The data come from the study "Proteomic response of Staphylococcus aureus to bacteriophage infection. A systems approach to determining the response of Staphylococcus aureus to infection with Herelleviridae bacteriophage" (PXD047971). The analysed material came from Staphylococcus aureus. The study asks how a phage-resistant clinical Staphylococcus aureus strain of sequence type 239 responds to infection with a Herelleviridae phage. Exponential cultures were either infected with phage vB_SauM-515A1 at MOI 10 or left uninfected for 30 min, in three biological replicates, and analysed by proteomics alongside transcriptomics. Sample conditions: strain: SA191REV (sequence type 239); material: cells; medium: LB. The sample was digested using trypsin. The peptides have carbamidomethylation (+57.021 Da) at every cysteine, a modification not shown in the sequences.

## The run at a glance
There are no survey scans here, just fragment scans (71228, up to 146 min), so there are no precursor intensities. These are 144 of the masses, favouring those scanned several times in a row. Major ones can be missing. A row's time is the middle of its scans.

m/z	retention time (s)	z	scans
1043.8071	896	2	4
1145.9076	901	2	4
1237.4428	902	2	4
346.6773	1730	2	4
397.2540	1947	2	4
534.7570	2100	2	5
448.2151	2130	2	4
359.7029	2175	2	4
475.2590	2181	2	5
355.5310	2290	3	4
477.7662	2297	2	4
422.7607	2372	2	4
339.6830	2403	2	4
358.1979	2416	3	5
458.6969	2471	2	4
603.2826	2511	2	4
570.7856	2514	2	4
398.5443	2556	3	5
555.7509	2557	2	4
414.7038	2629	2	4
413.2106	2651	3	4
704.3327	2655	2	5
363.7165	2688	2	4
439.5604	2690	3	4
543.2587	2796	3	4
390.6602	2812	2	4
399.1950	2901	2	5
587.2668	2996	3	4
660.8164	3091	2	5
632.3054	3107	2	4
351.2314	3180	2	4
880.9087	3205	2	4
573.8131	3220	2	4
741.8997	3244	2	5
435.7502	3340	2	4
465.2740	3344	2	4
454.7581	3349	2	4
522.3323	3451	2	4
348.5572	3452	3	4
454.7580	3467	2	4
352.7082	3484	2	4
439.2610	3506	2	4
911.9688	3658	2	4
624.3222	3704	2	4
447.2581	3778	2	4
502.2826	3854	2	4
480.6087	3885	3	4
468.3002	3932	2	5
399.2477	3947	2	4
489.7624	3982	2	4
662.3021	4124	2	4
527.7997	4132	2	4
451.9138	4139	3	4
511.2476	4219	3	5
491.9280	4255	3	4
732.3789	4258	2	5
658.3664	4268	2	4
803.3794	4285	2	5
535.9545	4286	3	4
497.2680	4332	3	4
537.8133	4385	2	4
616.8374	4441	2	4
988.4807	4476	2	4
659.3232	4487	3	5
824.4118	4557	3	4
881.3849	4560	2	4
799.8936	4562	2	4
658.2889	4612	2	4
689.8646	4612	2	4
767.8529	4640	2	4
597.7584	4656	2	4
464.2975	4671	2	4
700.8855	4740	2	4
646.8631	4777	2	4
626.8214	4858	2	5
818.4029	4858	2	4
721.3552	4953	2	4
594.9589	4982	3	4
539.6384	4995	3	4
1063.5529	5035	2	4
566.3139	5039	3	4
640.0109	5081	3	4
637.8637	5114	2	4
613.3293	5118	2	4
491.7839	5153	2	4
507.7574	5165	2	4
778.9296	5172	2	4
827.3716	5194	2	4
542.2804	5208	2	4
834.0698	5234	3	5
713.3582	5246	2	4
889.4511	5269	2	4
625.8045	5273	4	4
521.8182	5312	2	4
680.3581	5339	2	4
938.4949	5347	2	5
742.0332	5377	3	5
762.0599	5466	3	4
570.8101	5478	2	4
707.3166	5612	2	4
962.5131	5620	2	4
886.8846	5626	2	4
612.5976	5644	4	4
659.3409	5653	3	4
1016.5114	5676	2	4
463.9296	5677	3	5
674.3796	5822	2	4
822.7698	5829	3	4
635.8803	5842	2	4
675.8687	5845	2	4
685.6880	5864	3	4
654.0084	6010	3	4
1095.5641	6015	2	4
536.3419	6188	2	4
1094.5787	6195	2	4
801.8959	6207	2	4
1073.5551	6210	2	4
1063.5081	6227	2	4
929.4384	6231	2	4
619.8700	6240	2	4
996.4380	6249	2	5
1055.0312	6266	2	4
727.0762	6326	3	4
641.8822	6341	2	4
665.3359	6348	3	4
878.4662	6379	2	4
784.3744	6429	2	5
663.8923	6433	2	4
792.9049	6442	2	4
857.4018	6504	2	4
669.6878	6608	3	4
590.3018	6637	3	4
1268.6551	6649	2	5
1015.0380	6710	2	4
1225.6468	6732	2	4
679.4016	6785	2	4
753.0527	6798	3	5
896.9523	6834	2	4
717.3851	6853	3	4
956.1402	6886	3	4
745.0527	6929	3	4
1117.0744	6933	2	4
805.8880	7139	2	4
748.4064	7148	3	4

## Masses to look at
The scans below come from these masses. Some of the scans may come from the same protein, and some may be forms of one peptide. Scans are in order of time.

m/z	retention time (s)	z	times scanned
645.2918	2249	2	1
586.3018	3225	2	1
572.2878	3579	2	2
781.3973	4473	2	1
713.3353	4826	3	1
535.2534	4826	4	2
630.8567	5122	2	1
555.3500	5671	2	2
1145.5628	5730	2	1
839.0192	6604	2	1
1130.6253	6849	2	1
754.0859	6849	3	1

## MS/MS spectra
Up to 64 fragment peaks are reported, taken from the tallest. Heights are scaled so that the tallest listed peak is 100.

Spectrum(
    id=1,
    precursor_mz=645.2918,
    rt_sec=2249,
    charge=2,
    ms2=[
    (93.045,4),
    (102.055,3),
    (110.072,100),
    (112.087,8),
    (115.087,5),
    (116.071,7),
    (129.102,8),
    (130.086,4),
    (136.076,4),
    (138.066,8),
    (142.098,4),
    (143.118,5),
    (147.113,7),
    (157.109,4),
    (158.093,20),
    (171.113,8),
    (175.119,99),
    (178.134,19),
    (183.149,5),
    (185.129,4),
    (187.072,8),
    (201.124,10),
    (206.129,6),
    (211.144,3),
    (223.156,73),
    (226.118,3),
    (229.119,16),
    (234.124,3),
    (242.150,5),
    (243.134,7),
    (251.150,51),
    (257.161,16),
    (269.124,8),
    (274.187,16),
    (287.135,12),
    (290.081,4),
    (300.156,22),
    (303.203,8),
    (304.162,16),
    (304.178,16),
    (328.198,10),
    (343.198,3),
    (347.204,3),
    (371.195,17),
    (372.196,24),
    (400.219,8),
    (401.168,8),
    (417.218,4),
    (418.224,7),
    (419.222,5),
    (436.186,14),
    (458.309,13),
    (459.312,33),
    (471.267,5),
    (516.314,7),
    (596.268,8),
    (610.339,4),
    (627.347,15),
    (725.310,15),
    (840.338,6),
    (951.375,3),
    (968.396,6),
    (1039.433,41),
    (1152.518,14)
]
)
What each peak is: y1 +R at 175.119 | y2 +E at 304.162 | y4 +YE at 596.268 | y5 +E at 725.310 | y6 +D at 840.338 | y7 +Q at 968.396 | y8 +A at 1039.433 | y9 +L at 1152.518 | b2 +HL at 251.150 | y1-H2O at 157.109 | y1-NH3 at 158.093 | y2-NH3 at 287.135 | y7-NH3 at 951.375 | b3-H2O at 304.178 | a2 at 223.156 | int. LA at 185.129 | imm. E at 102.055 | imm. H at 110.072 | imm. R-NH3 at 112.087 | imm. Y at 136.076
Interpretation: HLAQDEYEER [very high, 99%]

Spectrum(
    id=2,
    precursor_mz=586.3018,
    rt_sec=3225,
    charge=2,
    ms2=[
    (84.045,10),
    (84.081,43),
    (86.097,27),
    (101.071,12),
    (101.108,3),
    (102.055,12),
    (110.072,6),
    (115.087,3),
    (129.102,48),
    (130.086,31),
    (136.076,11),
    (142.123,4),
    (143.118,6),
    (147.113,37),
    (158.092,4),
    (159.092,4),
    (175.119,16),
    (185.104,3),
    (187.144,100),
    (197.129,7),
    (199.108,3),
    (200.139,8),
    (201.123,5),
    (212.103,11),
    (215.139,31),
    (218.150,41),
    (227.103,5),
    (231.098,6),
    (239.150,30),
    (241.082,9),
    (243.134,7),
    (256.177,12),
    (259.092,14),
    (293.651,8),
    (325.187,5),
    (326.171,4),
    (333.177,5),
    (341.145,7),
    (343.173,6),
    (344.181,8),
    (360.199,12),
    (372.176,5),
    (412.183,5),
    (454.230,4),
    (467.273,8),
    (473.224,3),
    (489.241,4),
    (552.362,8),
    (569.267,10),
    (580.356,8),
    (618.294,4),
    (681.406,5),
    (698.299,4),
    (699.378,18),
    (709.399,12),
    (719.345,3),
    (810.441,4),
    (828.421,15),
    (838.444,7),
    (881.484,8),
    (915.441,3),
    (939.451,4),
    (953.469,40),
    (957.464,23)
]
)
What each peak is: y1 +R at 175.119 | y3 +NA at 360.199 | y4 +E at 489.241 | y5^2 +P at 293.651 | y6 +L at 699.378 | y7 +E at 828.421 | y8 +E at 957.464 | b2 +TL at 215.139 | b3 +E at 344.181 | b4 +E at 473.224 | y1-NH3 at 158.092 | y3-NH3 at 343.173 | y5-NH3 at 569.267 | y8-H2O at 939.451 | b2-H2O at 197.129 | b3-H2O at 326.171 | a2 at 187.144 | int. PEN at 341.145 | int. LEE at 372.176 | int. PENA at 412.183 | int. LPEN at 454.230 | imm. E-H2O at 84.045 | imm. L/I at 86.097 | imm. E at 102.055
Interpretation: TLEELPENAR [very high, 99%]

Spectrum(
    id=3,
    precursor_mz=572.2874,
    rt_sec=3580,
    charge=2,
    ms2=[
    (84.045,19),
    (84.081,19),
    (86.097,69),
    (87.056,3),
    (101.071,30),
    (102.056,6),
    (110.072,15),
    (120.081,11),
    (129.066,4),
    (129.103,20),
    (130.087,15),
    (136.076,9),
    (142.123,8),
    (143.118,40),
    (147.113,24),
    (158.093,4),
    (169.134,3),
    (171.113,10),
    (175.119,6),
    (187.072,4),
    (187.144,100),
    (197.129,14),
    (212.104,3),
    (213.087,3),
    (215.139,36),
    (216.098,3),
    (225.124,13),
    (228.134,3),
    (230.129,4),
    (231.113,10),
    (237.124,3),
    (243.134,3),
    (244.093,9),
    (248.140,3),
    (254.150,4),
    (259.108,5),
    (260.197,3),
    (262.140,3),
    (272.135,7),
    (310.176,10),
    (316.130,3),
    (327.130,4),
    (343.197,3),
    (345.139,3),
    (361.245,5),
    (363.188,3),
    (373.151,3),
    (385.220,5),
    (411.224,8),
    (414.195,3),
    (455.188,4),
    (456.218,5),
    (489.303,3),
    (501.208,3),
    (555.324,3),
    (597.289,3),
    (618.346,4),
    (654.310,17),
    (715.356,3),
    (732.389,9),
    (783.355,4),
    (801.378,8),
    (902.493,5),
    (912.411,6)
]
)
What each peak is: y1 +K at 147.113 | y2 +Y at 310.176 | y3 +T at 411.224 | y5 +GE at 597.289 | y6 +G at 654.310 | y7 +F at 801.378 | b2 +TI at 215.139 | b3 +Q at 343.197 | y1-H2O at 129.103 | y1-NH3 at 130.087 | y8-NH3 at 912.411 | y8-H2O^2 at 456.218 | b2-H2O at 197.129 | a2 at 187.144 | int. GE at 187.072 | int. GGE at 244.093 | int. GGET at 345.139 | imm. E-H2O at 84.045 | imm. K-NH3 at 84.081 | imm. L/I at 86.097 | imm. Q at 101.071 | imm. E at 102.056 | imm. F at 120.081 | imm. Y at 136.076
Interpretation: TIQFGGETYK [very high, 99%]

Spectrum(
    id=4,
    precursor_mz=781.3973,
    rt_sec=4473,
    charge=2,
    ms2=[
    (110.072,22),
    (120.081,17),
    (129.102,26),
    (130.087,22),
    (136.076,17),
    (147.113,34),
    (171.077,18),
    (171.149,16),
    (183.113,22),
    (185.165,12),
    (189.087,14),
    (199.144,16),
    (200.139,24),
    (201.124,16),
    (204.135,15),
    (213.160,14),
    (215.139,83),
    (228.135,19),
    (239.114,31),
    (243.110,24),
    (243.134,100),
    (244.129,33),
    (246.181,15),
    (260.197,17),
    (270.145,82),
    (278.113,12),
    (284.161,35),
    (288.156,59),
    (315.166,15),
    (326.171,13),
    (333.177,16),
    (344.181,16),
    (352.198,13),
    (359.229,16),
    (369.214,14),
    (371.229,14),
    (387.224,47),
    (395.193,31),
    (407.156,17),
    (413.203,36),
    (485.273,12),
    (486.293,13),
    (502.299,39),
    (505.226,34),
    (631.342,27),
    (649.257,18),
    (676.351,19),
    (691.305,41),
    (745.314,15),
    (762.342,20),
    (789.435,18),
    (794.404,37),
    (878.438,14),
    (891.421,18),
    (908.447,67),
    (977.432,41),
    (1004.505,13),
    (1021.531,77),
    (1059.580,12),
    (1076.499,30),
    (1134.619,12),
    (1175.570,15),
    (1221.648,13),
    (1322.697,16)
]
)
What each peak is: y1 +K at 147.113 | y2 +G at 204.135 | y3 +E at 333.177 | y5 +GD at 505.226 | y6 +W at 691.305 | y9 +GTQ at 977.432 | y10 +V at 1076.499 | y11 +V at 1175.570 | b3 +SSI at 288.156 | b4 +V at 387.224 | b5 +V at 486.293 | y1-H2O at 129.102 | y1-NH3 at 130.087 | y3-H2O at 315.166 | b3-H2O at 270.145 | b4-H2O at 369.214 | a4 at 359.229
Interpretation: SSIVVVGTQWGDEGK [very high, 98%]

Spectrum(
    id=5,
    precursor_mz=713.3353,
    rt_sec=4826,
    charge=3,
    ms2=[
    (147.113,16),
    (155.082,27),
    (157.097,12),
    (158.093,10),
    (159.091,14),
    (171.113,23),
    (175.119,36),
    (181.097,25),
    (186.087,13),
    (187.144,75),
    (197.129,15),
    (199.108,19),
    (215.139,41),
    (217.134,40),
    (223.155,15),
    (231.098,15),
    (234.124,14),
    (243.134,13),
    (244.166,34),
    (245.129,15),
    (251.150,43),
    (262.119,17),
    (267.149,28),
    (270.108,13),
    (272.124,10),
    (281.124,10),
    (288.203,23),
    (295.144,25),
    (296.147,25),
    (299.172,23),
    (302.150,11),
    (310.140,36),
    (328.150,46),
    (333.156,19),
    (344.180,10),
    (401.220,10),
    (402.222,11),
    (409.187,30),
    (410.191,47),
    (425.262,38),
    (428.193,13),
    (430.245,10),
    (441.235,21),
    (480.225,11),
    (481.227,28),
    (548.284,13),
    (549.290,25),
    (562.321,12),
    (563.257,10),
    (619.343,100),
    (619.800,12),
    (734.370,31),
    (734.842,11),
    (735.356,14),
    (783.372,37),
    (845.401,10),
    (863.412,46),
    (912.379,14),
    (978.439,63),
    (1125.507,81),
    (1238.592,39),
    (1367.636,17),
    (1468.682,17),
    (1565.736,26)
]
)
What each peak is: y1 +R at 175.119 | y2 +I at 288.203 | y3 +H at 425.262 | y4 +H at 562.321 | y5 +G at 619.343 | y6 +D at 734.370 | y7 +E at 863.412 | y8 +D at 978.439 | y9 +F at 1125.507 | y9^2 at 563.257 | y10 +L at 1238.592 | y10^2 at 619.800 | y11 +E at 1367.636 | y12 +T at 1468.682 | y12^2 at 734.842 | y13 +P at 1565.736 | y13^2 at 783.372 | b2 +VG at 157.097 | b3 +D at 272.124 | y1-NH3 at 158.093 | y7-H2O at 845.401 | int. DGP at 270.108 | int. GPF at 302.150 | int. PTE-H2O at 310.140 | int. PTE at 328.150 | int. TEL at 344.180 | int. PTEL at 441.235
Interpretation: VGDGPFPTELFDEDGHHIR [very high, 99%]

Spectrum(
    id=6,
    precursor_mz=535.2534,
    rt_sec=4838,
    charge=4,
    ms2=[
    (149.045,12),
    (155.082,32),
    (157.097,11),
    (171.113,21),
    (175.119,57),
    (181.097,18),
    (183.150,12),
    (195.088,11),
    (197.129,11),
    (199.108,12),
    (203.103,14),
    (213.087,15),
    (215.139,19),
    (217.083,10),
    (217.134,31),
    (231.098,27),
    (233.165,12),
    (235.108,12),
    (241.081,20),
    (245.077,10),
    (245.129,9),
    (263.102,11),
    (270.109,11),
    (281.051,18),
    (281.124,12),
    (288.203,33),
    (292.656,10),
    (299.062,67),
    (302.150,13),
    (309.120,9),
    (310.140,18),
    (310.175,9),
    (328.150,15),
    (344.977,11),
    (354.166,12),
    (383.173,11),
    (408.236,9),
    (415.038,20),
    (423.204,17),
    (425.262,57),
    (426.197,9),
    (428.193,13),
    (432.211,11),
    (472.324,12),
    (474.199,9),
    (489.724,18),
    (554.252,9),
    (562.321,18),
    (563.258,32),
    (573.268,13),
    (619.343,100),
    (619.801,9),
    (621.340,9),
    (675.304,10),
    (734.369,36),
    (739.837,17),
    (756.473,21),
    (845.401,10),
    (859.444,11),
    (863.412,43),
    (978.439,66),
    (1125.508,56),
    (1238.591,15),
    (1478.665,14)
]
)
Same neutral mass as scan 5, in a different charge state and at about the same time. The peaks in common include scan 5's y5, y6, y7, y8, y9, y9^2, y10 and y10^2.
What each peak is: y1 +R at 175.119 | y2 +I at 288.203 | y3 +H at 425.262 | y4 +H at 562.321 | y5 +G at 619.343 | y5^2 at 310.175 | y6 +D at 734.369 | y7 +E at 863.412 | y7^2 at 432.211 | y8 +D at 978.439 | y8^2 at 489.724 | y9 +F at 1125.508 | y9^2 at 563.258 | y10 +L at 1238.591 | y10^2 at 619.801 | b2 +VG at 157.097 | b5 +DGP at 426.197 | b6 +F at 573.268 | y3-NH3 at 408.236 | y7-H2O at 845.401 | y7-H2O^2 at 423.204 | y9-H2O^2 at 554.252 | int. GP at 155.082 | int. PT-CO at 171.113 | int. PT-H2O at 181.097 | int. GH at 195.088 | int. PT at 199.108 | int. TE-CO at 203.103 | int. TE-H2O at 213.087 | int. DE-CO at 217.083 | int. PF-CO at 217.134 | int. TE at 231.098 | int. FD-CO at 235.108 | int. DE at 245.077 | int. PF at 245.129 | int. FD at 263.102 | int. DGP at 270.109 | int. GPF at 302.150 | int. PTE-H2O at 310.140 | int. PTE at 328.150
Interpretation: VGDGPFPTELFDEDGHHIR [very high, 99%]

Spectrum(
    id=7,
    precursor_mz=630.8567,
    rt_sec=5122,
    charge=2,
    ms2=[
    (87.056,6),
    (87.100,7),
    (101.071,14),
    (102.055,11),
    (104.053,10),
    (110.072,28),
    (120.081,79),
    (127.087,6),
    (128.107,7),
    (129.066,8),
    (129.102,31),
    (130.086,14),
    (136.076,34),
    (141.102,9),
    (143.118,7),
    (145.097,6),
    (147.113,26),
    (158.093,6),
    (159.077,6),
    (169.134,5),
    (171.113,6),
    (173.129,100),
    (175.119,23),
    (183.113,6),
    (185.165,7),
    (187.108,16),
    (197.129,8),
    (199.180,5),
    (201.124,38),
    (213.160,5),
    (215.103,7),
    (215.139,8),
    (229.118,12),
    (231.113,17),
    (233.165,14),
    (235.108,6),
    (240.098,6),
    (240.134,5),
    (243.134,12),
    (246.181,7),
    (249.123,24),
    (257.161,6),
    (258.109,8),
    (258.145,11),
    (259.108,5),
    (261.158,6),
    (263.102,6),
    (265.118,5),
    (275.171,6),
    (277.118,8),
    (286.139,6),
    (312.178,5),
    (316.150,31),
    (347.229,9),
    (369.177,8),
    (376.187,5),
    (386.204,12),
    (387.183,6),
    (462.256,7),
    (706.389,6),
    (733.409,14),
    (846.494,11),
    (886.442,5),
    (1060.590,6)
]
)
What each peak is: y1 +K at 147.113 | y2 +V at 246.181 | y3 +T at 347.229 | y4 +D at 462.256 | y7 +TGL at 733.409 | y8 +L at 846.494 | y10 +DV at 1060.590 | b2 +SI at 201.124 | b3 +D at 316.150 | y1-H2O at 129.102 | y1-NH3 at 130.086 | b2-H2O at 183.113 | a2 at 173.129 | int. GLD at 286.139
Interpretation: SIDVLTGLDTVK [very high, 99%]

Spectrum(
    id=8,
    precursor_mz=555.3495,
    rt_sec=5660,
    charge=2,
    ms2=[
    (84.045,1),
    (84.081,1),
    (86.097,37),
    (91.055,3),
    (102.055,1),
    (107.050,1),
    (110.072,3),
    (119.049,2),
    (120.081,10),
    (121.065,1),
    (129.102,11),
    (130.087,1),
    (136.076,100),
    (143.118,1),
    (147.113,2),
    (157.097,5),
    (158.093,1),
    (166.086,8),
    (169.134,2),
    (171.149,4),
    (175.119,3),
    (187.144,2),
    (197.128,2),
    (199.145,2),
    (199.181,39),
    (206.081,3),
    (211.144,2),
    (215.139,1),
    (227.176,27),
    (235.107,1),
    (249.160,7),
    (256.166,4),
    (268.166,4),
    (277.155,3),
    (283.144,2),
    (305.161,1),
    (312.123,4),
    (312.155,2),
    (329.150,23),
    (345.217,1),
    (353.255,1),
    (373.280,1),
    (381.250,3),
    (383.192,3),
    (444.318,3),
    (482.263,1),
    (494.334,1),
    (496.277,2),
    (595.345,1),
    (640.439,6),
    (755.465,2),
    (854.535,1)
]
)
What each peak is: y1 +K at 147.113 | y3 +LL at 373.280 | y4 +A at 444.318 | y6 +PV at 640.439 | y7 +D at 755.465 | y8 +V at 854.535 | b2 +GV at 157.097 | b3 +V at 256.166 | y1-NH3 at 130.087 | a2 at 129.102 | int. PVA at 268.166 | int. VDP at 312.155 | int. PVAL at 381.250 | int. DPVA at 383.192 | int. PVALL at 494.334 | imm. K-NH3 at 84.081 | imm. L/I at 86.097
Interpretation: GVVVDPVALLK [high, 90%]

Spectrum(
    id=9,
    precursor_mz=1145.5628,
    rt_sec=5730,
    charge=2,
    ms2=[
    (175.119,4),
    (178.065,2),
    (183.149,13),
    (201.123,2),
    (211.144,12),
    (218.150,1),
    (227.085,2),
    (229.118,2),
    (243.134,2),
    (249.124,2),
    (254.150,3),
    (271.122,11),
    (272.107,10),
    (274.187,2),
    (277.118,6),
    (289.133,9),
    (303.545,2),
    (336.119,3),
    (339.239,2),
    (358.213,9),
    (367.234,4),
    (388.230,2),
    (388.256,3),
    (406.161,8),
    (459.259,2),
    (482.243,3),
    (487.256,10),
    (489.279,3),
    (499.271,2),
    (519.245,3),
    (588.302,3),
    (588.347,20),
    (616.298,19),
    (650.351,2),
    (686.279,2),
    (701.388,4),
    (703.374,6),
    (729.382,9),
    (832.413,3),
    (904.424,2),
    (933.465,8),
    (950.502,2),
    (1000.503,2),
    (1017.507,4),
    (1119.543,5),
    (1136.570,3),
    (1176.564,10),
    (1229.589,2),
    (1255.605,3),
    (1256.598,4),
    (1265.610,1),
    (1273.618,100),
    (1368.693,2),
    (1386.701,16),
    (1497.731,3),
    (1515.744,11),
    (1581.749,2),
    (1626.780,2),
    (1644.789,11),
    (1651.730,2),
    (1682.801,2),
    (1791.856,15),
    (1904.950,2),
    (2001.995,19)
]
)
What each peak is: y1 +R at 175.119 | y2 +V at 274.187 | y3 +N at 388.230 | y4 +T at 489.279 | y5 +V at 588.347 | y6 +D at 703.374 | y7 +E at 832.413 | y8 +T at 933.465 | y9 +W at 1119.543 | y10 +G at 1176.564 | y11 +P at 1273.618 | y12 +L at 1386.701 | y13 +E at 1515.744 | y14 +E at 1644.789 | y15 +F at 1791.856 | y16 +I at 1904.950 | y17 +P at 2001.995 | b2 +CK at 289.133 | b4 +PI at 499.271 | b7 +FEE at 904.424 | b8 +L at 1017.507 | y11-H2O at 1255.605 | y11-NH3 at 1256.598 | y12-H2O at 1368.693 | y13-H2O at 1497.731 | y14-H2O at 1626.780 | b2-H2O at 271.122 | b2-NH3 at 272.107 | b4-NH3 at 482.243 | int. PI-CO at 183.149 | int. VT at 201.123 | int. PI at 211.144 | int. EL at 243.134 | int. FE-CO at 249.124 | int. FE at 277.118 | int. KPI at 339.239 | int. PIF at 358.213 | int. FEE at 406.161 | int. PIFE at 487.256 | int. IFEE at 519.245 | int. PIFEE at 616.298 | int. PGWTED at 686.279 | int. PIFEEL at 729.382
Interpretation: CKPIFEELPGWTEDVTNVR [very high, 99%]

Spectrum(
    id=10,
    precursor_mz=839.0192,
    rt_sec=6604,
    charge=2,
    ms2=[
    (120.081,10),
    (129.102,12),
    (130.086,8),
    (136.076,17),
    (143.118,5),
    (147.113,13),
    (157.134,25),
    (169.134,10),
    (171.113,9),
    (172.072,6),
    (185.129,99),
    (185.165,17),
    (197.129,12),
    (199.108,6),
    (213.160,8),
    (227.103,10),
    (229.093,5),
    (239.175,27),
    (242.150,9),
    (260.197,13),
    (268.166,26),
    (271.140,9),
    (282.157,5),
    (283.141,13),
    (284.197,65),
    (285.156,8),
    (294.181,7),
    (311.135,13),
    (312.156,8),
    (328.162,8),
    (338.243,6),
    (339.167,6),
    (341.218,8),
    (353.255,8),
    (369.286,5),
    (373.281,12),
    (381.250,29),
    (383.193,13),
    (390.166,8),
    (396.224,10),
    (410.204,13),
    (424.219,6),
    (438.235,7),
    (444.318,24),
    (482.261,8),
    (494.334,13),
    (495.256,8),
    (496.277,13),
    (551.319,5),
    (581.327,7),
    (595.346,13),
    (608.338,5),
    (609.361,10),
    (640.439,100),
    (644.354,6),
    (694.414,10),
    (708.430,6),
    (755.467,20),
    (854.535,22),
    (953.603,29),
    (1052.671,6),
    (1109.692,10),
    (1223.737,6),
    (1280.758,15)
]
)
Against scan 8, this peptide measures about 567.34 Da heavier. Recurring here: scan 8's y1, y3, y4, y6, y7 and y8.
What each peak is: y1 +K at 147.113 | y2 +L at 260.197 | y3 +L at 373.281 | y4 +A at 444.318 | y6 +PV at 640.439 | y7 +D at 755.467 | y8 +V at 854.535 | y9 +V at 953.603 | y10 +V at 1052.671 | y11 +G at 1109.692 | y12 +N at 1223.737 | y13 +G at 1280.758 | b2 +LA at 185.129 | b3 +V at 284.197 | y1-H2O at 129.102 | y1-NH3 at 130.086 | b6-NH3 at 551.319 | b7-NH3 at 608.338 | a2 at 157.134 | int. AV-CO at 143.118 | int. PV-CO at 169.134 | int. AV at 171.113 | int. GN at 172.072 | int. VI-CO at 185.165 | int. PV at 197.129 | int. VI at 213.160 | int. GNG at 229.093 | int. PVA at 268.166 | int. NGV at 271.140 | int. IGN at 285.156 | int. VDP at 312.156 | int. GNGV at 328.162 | int. AVIG at 341.218 | int. PVAL at 381.250 | int. DPVA at 383.193 | int. PVALL at 494.334
Interpretation: LAVIGNGVVVDPVALLK [very high, 99%]

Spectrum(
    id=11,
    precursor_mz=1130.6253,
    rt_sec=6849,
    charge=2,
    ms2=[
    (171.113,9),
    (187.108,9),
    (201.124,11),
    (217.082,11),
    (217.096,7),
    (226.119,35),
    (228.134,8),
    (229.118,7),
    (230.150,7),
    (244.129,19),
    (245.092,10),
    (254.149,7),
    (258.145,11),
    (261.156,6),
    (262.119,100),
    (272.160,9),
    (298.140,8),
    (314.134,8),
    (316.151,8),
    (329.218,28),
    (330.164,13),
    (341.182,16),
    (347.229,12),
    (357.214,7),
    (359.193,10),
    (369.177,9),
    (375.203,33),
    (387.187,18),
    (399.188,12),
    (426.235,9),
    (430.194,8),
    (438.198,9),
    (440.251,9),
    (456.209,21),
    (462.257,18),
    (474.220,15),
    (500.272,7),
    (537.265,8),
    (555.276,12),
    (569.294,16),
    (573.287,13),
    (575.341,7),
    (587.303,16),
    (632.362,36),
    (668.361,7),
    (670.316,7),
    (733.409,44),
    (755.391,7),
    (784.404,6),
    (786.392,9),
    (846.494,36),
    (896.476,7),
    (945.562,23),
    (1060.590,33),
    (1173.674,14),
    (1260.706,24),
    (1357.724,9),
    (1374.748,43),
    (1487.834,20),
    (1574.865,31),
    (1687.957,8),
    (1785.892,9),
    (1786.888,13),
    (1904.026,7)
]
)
Relative to scan 7, this peptide measures about 999.54 Da heavier. The peaks in common include scan 7's y3, y4, y7, y8 and y10.
What each peak is: y3 +TVK at 347.229 | y4 +D at 462.257 | y5 +L at 575.341 | y6 +G at 632.362 | y7 +T at 733.409 | y8 +L at 846.494 | y9 +V at 945.562 | y10 +D at 1060.590 | y11 +I at 1173.674 | y12 +S at 1260.706 | y13 +N at 1374.748 | y14 +I at 1487.834 | y15 +S at 1574.865 | y16 +L at 1687.957 | y18 +TD at 1904.026 | b2 +VS at 187.108 | b3 +G at 244.129 | b4 +I at 357.214 | b6 +TD at 573.287 | y3-H2O at 329.218 | y13-NH3 at 1357.724 | b3-H2O at 226.119 | b5-H2O at 440.251 | b6-H2O at 555.276 | b7-H2O at 668.361 | b8-H2O at 755.391 | int. GI at 171.113 | int. LS at 201.124 | int. TD at 217.082 | int. IN at 228.134 | int. DL at 229.118 | int. GIT-H2O at 254.149 | int. SGI at 258.145 | int. GIT at 272.160 | int. DLS-H2O at 298.140 | int. DLS at 316.151 | int. ITD at 330.164 | int. SGIT at 359.193 | int. GITD at 387.187 | int. NSID at 430.194
Interpretation: VSGITDLSINSIDVLTGLDTVK [high, 90%]

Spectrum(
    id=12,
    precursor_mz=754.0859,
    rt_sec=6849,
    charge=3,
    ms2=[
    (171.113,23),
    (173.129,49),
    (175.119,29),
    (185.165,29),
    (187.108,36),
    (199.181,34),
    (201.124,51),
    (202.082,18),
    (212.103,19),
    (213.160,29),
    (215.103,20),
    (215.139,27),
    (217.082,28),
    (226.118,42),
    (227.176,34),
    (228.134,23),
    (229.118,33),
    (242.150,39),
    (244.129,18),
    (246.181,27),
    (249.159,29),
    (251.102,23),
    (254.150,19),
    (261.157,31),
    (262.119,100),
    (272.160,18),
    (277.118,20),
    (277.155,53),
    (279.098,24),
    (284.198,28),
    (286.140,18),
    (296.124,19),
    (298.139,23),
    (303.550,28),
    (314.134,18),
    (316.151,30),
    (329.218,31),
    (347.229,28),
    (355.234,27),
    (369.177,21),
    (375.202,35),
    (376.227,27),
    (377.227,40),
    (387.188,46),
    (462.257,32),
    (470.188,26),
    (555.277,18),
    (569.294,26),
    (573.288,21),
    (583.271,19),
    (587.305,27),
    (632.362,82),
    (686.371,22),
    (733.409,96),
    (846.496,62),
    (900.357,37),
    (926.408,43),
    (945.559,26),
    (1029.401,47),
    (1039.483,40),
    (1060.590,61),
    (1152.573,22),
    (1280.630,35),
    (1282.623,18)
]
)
The same neutral mass as scan 11, at another charge and at about the same time. Recurring here: that scan's b6, y3, y4, y6, y7, y8, y9 and y10.
What each peak is: y2 +VK at 246.181 | y3 +T at 347.229 | y4 +D at 462.257 | y6 +GL at 632.362 | y7 +T at 733.409 | y8 +L at 846.496 | y9 +V at 945.559 | y10 +D at 1060.590 | b2 +VS at 187.108 | b3 +G at 244.129 | b6 +ITD at 573.288 | b7 +L at 686.371 | y3-H2O at 329.218 | b3-H2O at 226.118 | b6-H2O at 555.277 | int. GIT-H2O at 254.150 | int. GIT at 272.160 | int. GLD at 286.140 | int. DLS-H2O at 298.139 | int. DLS at 316.151 | int. GITD at 387.188
Interpretation: VSGITDLSINSIDVLTGLDTVK [high, 90%]

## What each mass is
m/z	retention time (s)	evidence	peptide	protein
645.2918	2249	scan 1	HLAQDEYEER	purA
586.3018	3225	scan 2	TLEELPENAR	purA
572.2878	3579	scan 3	TIQFGGETYK	purA
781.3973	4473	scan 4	SSIVVVGTQWGDEGK	purA
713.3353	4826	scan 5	VGDGPFPTELFDEDGHHIR	purA
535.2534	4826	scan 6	VGDGPFPTELFDEDGHHIR	purA
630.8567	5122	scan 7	SIDVLTGLDTVK	purA
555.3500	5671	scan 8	GVVVDPVALLK	purA
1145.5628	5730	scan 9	CKPIFEELPGWTEDVTNVR	a variant or close relative of purA
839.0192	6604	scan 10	LAVIGNGVVVDPVALLK	purA
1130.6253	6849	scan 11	VSGITDLSINSIDVLTGLDTVK	purA
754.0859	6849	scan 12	VSGITDLSINSIDVLTGLDTVK	purA

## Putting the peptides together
- Scans 1, 2, 3, 4, 5, 6, 7, 8, 9, 10, 11 and 12: 10 peptides of Adenylosuccinate synthetase (purA, P65884) or of its close relatives.